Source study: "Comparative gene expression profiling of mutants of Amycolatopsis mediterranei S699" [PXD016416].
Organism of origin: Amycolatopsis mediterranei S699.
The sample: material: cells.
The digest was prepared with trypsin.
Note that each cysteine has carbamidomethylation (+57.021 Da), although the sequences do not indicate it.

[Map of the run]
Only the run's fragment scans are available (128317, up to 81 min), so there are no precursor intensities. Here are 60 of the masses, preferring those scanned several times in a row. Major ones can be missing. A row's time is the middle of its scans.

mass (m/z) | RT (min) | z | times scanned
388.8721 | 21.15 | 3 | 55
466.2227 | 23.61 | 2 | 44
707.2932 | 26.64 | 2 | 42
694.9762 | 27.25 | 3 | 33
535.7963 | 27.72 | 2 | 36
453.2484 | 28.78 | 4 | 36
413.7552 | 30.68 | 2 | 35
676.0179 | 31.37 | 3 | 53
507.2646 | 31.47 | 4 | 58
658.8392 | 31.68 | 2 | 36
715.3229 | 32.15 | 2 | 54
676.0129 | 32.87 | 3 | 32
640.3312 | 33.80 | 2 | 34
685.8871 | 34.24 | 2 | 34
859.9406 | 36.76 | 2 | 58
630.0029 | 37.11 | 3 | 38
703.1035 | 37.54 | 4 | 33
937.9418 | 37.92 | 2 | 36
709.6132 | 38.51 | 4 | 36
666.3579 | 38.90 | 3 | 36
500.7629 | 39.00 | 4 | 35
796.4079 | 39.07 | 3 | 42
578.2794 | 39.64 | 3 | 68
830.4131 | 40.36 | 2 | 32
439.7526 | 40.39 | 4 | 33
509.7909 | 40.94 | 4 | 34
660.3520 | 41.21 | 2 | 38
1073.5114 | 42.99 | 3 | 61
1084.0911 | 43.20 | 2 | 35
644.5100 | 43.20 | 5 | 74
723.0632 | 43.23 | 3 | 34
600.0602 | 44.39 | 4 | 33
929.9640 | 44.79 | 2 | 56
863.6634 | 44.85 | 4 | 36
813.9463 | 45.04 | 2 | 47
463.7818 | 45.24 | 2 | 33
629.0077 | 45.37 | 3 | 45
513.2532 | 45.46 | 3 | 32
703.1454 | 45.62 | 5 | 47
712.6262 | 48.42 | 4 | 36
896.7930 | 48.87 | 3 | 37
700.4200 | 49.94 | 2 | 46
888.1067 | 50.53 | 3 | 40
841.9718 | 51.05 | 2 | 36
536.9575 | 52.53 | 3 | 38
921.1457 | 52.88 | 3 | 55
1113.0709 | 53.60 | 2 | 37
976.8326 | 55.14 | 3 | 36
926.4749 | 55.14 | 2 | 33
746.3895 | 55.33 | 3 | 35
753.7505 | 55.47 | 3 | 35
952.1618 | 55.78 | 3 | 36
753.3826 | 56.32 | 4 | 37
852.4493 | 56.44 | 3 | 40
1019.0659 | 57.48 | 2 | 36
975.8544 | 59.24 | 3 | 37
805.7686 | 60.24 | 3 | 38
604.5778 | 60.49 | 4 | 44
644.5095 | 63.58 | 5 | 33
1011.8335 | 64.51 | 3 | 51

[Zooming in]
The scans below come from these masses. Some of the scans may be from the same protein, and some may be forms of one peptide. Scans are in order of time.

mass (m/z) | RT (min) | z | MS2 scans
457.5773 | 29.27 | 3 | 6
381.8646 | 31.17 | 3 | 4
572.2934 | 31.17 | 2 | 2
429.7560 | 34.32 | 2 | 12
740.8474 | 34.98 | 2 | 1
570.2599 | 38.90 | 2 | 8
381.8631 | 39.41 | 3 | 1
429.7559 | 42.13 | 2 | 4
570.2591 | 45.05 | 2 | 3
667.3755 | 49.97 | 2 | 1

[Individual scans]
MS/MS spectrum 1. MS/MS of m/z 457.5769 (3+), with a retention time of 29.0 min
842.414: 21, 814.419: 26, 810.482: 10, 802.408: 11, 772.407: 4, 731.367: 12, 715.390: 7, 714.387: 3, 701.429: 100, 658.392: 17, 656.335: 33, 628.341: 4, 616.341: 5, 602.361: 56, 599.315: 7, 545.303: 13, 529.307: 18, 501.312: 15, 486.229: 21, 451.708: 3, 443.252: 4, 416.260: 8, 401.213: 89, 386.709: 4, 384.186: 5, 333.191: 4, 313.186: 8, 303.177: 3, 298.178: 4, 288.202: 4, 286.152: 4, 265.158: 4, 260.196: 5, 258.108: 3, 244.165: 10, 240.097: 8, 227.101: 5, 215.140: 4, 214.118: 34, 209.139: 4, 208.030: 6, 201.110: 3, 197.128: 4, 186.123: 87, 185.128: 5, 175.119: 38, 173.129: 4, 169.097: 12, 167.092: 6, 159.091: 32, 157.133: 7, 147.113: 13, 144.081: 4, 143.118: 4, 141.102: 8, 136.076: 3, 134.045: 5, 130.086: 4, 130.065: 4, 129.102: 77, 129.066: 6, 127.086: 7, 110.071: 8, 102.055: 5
First choice: AREELGWKPER
Conf.: 0.99
Protein: UDP-glucose 4-epimerase (RAM_12280, A0A9R0U7S7)
Fragment matches: y1 (175.119); y3 (401.213); y3^2 (201.110); y4 (529.307); y4^2 (265.158); y5 (715.390); y6 (772.407); y6^2 (386.709); y7^2 (443.252); b4 (486.229); b5 (599.315); b6 (656.335); b7 (842.414); y2-H2O (286.152); y3-NH3 (384.186); a6 (628.341); a7 (814.419); imm E (102.055); imm W (159.091)
Probable co-eluting peptide: IADDALAAR, 2+, precursor 458.25. Ions: b2 (185.128); y5 (501.312); y6 (616.341); y7 (731.367); y8 (802.408)

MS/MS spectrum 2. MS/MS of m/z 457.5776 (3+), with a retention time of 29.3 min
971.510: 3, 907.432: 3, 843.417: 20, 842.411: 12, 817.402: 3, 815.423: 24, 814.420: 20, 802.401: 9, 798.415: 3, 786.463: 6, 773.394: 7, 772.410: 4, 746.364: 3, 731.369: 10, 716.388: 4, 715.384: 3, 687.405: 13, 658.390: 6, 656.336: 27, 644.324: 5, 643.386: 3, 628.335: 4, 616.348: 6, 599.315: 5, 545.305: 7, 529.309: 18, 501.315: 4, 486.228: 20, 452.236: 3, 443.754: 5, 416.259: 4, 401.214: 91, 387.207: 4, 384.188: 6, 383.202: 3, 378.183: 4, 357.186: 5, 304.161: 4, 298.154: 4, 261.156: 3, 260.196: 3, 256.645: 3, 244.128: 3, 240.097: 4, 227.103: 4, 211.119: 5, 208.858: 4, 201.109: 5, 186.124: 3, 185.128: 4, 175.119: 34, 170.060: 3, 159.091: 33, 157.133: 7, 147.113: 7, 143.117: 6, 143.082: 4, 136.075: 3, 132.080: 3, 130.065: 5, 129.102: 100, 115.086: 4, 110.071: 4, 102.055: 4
The same precursor as scan 1 and at about the same time. Recurring here: scan 1's b6, b7, y1, y3, y3^2, y4, y5 and y6.
First choice: AREELGWKPER
Conf.: 0.99
Protein: UDP-glucose 4-epimerase (RAM_12280, A0A9R0U7S7)
Fragment matches: y1 (175.119); y2 (304.161); y3 (401.214); y3^2 (201.109); y4 (529.309); y5 (715.384); y6 (772.410); b3 (357.186); b4 (486.228); b5 (599.315); b6 (656.336); b7 (842.411); y3-H2O (383.202); y3-NH3 (384.188); y4-NH3^2 (256.645); b2-NH3 (211.119); a6 (628.335); a7 (814.420); int. PE (227.103); imm E (102.055); imm W (159.091)

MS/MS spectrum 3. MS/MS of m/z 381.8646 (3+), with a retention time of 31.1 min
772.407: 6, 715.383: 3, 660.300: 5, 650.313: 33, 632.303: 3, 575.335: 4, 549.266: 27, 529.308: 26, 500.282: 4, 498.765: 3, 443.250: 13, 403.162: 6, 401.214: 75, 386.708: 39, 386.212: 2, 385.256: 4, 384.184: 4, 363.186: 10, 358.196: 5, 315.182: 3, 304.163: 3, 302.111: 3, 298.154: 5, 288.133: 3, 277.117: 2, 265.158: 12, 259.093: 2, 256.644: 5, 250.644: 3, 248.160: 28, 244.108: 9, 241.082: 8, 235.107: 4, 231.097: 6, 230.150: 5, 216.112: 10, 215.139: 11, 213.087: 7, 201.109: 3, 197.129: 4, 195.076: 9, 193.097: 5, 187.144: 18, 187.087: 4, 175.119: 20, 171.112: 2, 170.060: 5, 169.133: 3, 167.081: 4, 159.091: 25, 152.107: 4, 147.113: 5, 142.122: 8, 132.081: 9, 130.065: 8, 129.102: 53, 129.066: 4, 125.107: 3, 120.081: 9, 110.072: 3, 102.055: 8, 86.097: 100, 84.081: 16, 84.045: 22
Compared with scan 1, this peptide measures about 227.14 Da lighter. Recurring here: scan 1's y3, y3^2, y4, y4^2, y5, y6, y6^2 and y7^2. Shifted by that mass: scan 1's b4 to 259.093 (b2 here).
First choice: EELGWKPER
Conf.: 0.99
Protein: UDP-glucose 4-epimerase (RAM_12280, A0A9R0U7S7)
Fragment matches: y1 (175.119); y2 (304.163); y3 (401.214); y3^2 (201.109); y4 (529.308); y4^2 (265.158); y5 (715.383); y5^2 (358.196); y6 (772.407); y6^2 (386.708); y7^2 (443.250); b2 (259.093); y3-NH3 (384.184); y4-NH3^2 (256.644); y8-H2O^2 (498.765); b2-H2O (241.082); b6-H2O^2 (363.186); a1 (102.055); a2 (231.097); int. LG (171.112); int. GW-CO (216.112); int. GW (244.108); int. WK (315.182); imm E-H2O (84.045); imm K-NH3 (84.081); imm L/I (86.097); imm W (159.091)

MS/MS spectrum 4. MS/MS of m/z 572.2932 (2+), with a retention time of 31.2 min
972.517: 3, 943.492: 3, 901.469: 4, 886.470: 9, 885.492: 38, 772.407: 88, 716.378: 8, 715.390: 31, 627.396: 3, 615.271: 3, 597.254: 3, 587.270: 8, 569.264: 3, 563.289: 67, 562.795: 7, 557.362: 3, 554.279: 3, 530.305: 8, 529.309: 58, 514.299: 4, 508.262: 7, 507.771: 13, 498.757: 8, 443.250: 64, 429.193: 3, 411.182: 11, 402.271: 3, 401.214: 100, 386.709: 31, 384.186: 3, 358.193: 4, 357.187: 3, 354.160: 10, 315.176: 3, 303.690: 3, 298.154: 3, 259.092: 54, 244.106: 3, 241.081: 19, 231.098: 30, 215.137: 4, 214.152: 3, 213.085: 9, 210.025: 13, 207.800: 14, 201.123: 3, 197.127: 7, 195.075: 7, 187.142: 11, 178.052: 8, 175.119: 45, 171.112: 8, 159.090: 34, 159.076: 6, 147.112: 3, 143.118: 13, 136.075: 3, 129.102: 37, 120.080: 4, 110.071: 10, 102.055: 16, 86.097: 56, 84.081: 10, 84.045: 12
The same neutral mass as scan 3, in a different charge state and at about the same time. Shared peaks include that scan's y1, y3, y4, y5, y5^2, y6, y6^2 and y7^2.
First choice: EELGWKPER
Conf.: 0.99
Protein: UDP-glucose 4-epimerase (RAM_12280, A0A9R0U7S7)
Fragment matches: y1 (175.119); y3 (401.214); y4 (529.309); y5 (715.390); y5^2 (358.193); y6 (772.407); y6^2 (386.709); y7 (885.492); y7^2 (443.250); y8^2 (507.771); b2 (259.092); b4 (429.193); b5 (615.271); y3-NH3 (384.186); b2-H2O (241.081); b4-H2O (411.182); a1 (102.055); a2 (231.098); precursor-H2O^2 (563.289); int. LG-CO (143.118); int. LG (171.112); int. GW (244.106); imm E-H2O (84.045); imm K-NH3 (84.081); imm L/I (86.097); imm W (159.090)

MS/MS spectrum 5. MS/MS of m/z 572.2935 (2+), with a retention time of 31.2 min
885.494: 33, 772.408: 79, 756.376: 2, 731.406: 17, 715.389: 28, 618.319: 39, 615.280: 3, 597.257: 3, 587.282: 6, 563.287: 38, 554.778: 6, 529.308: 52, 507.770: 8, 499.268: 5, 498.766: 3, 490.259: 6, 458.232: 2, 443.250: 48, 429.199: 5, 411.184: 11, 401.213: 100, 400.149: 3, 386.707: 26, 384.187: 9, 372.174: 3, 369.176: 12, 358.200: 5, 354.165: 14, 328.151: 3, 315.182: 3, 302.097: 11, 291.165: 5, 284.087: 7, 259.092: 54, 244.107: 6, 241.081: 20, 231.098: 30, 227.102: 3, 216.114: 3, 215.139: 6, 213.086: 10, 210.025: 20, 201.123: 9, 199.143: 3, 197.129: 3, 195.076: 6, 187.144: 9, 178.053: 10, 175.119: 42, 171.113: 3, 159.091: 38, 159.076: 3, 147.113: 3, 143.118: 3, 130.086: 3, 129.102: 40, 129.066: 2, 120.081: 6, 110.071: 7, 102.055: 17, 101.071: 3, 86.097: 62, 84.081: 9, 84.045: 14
Same neutral mass as scan 3, at another charge and at about the same time. Recurring here: scan 3's y1, y3, y4, y5, y5^2, y6, y6^2 and y7^2.
First choice: EELGWKPER
Conf.: 0.99
Protein: UDP-glucose 4-epimerase (RAM_12280, A0A9R0U7S7)
Fragment matches: y1 (175.119); y3 (401.213); y4 (529.308); y5 (715.389); y5^2 (358.200); y6 (772.408); y6^2 (386.707); y7 (885.494); y7^2 (443.250); y8^2 (507.770); b2 (259.092); b3 (372.174); b4 (429.199); b5 (615.280); y3-NH3 (384.187); y8-H2O^2 (498.766); b2-H2O (241.081); b3-H2O (354.165); b4-H2O (411.184); a1 (102.055); a2 (231.098); a5 (587.282); precursor-H2O^2 (563.287); int. LG-CO (143.118); int. LG (171.113); int. GW-CO (216.114); int. PE (227.102); int. GW (244.107); int. WK (315.182); imm E-H2O (84.045); imm K-NH3 (84.081); imm L/I (86.097); imm W (159.091)

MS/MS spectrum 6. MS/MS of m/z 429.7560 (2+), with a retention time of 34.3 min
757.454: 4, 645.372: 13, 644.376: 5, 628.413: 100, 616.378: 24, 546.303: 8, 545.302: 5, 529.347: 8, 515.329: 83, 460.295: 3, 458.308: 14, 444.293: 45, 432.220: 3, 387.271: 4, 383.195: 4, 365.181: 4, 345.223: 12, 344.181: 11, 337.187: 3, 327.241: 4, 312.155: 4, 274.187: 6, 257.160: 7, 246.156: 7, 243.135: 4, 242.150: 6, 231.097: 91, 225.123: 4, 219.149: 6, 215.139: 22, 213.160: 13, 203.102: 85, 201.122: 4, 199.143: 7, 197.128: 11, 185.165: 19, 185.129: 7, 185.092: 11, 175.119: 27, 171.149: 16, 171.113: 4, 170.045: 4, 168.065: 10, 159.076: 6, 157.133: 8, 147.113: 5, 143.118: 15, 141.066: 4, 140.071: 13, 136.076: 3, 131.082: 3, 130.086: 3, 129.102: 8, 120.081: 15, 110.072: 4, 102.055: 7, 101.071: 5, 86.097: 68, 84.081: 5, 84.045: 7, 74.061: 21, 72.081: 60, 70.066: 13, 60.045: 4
First choice: TELAGIVR
Conf.: 0.99
Protein: UDP-glucose 4-epimerase (RAM_12280, A0A9R0U7S7)
Fragment matches: y1 (175.119); y2 (274.187); y3 (387.271); y4 (444.293); y5 (515.329); y6 (628.413); y7 (757.454); b2 (231.097); b3 (344.181); y2-NH3 (257.160); a1 (74.061); a2 (203.102); int. GI-CO (143.118); int. LA-CO (157.133); int. GI (171.113); int. LA (185.129); int. IV-CO (185.165); int. IV (213.160); int. EL-CO (215.139); int. EL-H2O (225.123); int. LAG (242.150); int. EL (243.135); imm V (72.081); imm E-H2O (84.045); imm L/I (86.097); imm E (102.055)

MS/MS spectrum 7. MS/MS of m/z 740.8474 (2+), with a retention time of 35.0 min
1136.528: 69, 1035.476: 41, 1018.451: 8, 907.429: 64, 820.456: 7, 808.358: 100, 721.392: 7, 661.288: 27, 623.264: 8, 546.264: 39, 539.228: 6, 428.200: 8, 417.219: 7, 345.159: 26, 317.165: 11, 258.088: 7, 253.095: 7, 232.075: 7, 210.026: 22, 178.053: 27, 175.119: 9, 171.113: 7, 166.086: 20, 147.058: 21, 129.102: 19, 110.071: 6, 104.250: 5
First choice: no confident match

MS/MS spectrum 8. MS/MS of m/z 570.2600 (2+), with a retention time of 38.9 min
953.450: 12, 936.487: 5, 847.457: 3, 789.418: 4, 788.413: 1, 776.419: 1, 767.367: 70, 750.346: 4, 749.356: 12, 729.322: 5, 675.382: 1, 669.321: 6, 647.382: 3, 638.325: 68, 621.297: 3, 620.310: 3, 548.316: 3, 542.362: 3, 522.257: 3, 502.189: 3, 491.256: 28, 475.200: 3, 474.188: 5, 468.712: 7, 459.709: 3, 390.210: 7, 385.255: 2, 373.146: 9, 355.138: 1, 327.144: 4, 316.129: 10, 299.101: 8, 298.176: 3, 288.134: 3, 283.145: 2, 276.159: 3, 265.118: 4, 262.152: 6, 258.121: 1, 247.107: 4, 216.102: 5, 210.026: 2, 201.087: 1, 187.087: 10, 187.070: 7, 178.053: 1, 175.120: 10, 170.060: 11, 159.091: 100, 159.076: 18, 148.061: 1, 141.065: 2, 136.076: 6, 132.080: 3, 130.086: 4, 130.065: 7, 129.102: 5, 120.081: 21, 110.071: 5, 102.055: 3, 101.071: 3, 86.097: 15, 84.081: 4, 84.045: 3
First choice: DAWEFTQSR
Conf.: 0.99
Protein: UDP-glucose 4-epimerase (RAM_12280, A0A9R0U7S7)
Fragment matches: y1 (175.120); y2 (262.152); y3 (390.210); y4 (491.256); y5 (638.325); y6 (767.367); y7 (953.450); b2 (187.070); b3 (373.146); b4 (502.189); y5-H2O (620.310); y5-NH3 (621.297); y6-H2O (749.356); y6-NH3 (750.346); y7-NH3^2 (468.712); b3-H2O (355.138); a2 (159.076); int. WE-CO (288.134); int. WE (316.129); imm E-H2O (84.045); imm Q (101.071); imm E (102.055); imm F (120.081); imm W (159.091)

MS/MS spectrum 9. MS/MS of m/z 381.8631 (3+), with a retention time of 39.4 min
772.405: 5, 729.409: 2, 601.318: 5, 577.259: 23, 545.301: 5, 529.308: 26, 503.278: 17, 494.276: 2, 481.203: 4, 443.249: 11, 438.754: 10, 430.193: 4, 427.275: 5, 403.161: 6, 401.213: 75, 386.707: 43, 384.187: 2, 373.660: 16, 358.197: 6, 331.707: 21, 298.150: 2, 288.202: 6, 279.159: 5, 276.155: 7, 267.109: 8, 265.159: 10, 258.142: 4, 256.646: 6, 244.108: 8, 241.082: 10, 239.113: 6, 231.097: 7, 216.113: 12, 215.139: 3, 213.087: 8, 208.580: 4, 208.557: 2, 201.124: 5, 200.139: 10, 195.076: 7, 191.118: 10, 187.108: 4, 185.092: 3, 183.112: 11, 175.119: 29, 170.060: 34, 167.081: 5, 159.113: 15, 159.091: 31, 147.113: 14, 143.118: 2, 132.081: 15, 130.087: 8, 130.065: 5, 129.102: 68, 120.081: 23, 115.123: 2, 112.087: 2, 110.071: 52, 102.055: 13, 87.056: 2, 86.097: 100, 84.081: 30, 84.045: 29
Same neutral mass as scan 4, at another charge, but 8 min later. Recurring here: that scan's y1, y3, y4, y5^2, y6, y6^2 and y7^2.
First choice: EELGWKPER
Conf.: 0.99
Protein: UDP-glucose 4-epimerase (RAM_12280, A0A9R0U7S7)
Fragment matches: y1 (175.119); y3 (401.213); y4 (529.308); y4^2 (265.159); y5^2 (358.197); y6 (772.405); y6^2 (386.707); y6^3 (258.142); y7^2 (443.249); y3-NH3 (384.187); y4-NH3^2 (256.646); b2-H2O (241.082); a1 (102.055); a2 (231.097); int. GW-CO (216.113); int. GW (244.108); imm E-H2O (84.045); imm K-NH3 (84.081); imm L/I (86.097); imm R-NH3 (112.087); imm W (159.091)

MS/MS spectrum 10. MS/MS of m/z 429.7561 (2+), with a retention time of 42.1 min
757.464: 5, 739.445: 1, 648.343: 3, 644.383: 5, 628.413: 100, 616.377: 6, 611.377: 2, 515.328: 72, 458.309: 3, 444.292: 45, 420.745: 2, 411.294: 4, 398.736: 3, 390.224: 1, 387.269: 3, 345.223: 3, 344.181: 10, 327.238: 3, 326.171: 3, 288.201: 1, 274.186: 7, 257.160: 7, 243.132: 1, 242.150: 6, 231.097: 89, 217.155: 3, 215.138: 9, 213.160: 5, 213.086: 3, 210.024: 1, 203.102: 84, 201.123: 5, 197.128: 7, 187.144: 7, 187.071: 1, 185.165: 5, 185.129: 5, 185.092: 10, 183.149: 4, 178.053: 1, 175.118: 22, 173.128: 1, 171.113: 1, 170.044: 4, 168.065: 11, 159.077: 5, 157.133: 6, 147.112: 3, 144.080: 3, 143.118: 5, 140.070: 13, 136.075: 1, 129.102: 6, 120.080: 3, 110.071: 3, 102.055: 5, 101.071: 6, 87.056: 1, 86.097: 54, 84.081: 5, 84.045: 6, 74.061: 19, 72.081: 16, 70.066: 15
Same precursor as scan 6, but 8 min later. The peaks in common include scan 6's b2, b3, y1, y2, y3, y4, y5 and y6.
First choice: TELAGIVR
Conf.: 0.99
Protein: UDP-glucose 4-epimerase (RAM_12280, A0A9R0U7S7)
Fragment matches: y1 (175.118); y2 (274.186); y3 (387.269); y4 (444.292); y5 (515.328); y6 (628.413); b2 (231.097); b3 (344.181); y2-NH3 (257.160); y7-H2O (739.445); b2-H2O (213.086); b3-H2O (326.171); a1 (74.061); a2 (203.102); precursor-H2O^2 (420.745); int. GI-CO (143.118); int. LA-CO (157.133); int. GI (171.113); int. LA (185.129); int. IV-CO (185.165); int. IV (213.160); int. EL-CO (215.138); int. LAG (242.150); int. EL (243.132); imm V (72.081); imm E-H2O (84.045); imm L/I (86.097); imm E (102.055)

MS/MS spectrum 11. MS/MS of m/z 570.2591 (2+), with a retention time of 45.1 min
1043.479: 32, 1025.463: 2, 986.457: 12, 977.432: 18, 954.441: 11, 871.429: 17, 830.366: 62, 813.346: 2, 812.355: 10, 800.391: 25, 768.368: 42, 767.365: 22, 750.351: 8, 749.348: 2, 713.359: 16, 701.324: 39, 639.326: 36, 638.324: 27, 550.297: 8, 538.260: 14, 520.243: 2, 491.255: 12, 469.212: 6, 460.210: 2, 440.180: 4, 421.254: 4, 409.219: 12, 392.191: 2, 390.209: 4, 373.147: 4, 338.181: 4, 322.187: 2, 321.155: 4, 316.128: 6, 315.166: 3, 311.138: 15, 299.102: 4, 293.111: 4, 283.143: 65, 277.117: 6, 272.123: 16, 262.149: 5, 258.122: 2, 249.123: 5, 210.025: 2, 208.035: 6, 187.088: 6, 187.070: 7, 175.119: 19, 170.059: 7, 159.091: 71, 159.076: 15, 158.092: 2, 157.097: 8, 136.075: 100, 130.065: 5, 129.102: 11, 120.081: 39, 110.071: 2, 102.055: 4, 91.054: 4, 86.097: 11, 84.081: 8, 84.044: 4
The same precursor as scan 8, but 6 min later. Recurring here: that scan's b2, b3, y1, y2, y3, y4, y5 and y6.
First choice: DAWEFTQSR
Conf.: 0.99
Protein: UDP-glucose 4-epimerase (RAM_12280, A0A9R0U7S7)
Fragment matches: y1 (175.119); y2 (262.149); y3 (390.209); y4 (491.255); y5 (638.324); y6 (767.365); b2 (187.070); b3 (373.147); y1-NH3 (158.092); y6-H2O (749.348); a2 (159.076); imm E-H2O (84.044); imm E (102.055); imm F (120.081); imm W (159.091)

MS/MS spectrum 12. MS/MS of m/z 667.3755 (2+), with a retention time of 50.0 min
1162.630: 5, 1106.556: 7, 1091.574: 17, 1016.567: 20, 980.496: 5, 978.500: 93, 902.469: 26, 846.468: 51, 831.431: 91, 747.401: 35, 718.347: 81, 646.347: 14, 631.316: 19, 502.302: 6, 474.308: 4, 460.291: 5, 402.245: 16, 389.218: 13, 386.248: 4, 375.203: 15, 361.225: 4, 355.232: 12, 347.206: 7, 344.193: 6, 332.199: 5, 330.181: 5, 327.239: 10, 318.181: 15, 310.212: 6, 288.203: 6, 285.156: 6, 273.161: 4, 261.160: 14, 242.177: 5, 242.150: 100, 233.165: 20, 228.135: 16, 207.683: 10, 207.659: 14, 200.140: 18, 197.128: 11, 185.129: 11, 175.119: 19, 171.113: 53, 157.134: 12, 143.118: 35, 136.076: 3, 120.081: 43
First choice: LGFGIVTSGDVLR
Conf.: 0.99
Protein: Agmatinase (RAM_13325, A0A9R0NV61)
Fragment matches: y1 (175.119); y2 (288.203); y4 (502.302); y6 (646.347); y7 (747.401); y8 (846.468); y10 (1016.567); b2 (171.113); b3 (318.181); b4 (375.203); a2 (143.118); a4 (347.206); imm F (120.081)
Probable co-eluting peptide: GLALFLSNDNLR, 2+, precursor 666.87. Ions: b3 (242.150); b4 (355.232); y3 (402.245); y5 (631.316); y6 (718.347); y7 (831.431); y8 (978.500); y10 (1162.630)

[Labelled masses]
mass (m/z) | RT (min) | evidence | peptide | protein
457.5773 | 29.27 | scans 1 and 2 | AREELGWKPER | UDP-glucose 4-epimerase (A0A9R0U7S7)
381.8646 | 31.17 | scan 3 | EELGWKPER | UDP-glucose 4-epimerase (A0A9R0U7S7)
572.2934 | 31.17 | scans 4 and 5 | EELGWKPER | UDP-glucose 4-epimerase (A0A9R0U7S7)
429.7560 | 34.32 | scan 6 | TELAGIVR | UDP-glucose 4-epimerase (A0A9R0U7S7)
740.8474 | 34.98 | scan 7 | no label | -
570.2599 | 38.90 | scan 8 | DAWEFTQSR | UDP-glucose 4-epimerase (A0A9R0U7S7)
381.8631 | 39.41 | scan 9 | EELGWKPER | UDP-glucose 4-epimerase (A0A9R0U7S7)
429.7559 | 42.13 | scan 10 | TELAGIVR | UDP-glucose 4-epimerase (A0A9R0U7S7)
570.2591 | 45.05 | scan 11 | DAWEFTQSR | UDP-glucose 4-epimerase (A0A9R0U7S7)
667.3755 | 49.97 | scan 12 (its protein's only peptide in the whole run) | LGFGIVTSGDVLR | Agmatinase (A0A9R0NV61) (rests on one peptide)

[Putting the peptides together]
- Scans 1, 2, 3, 4, 5, 6, 8, 9, 10 and 11: 4 peptides of UDP-glucose 4-epimerase (RAM_12280, A0A9R0U7S7). These scans cover residues 297-324 of its 326 residues.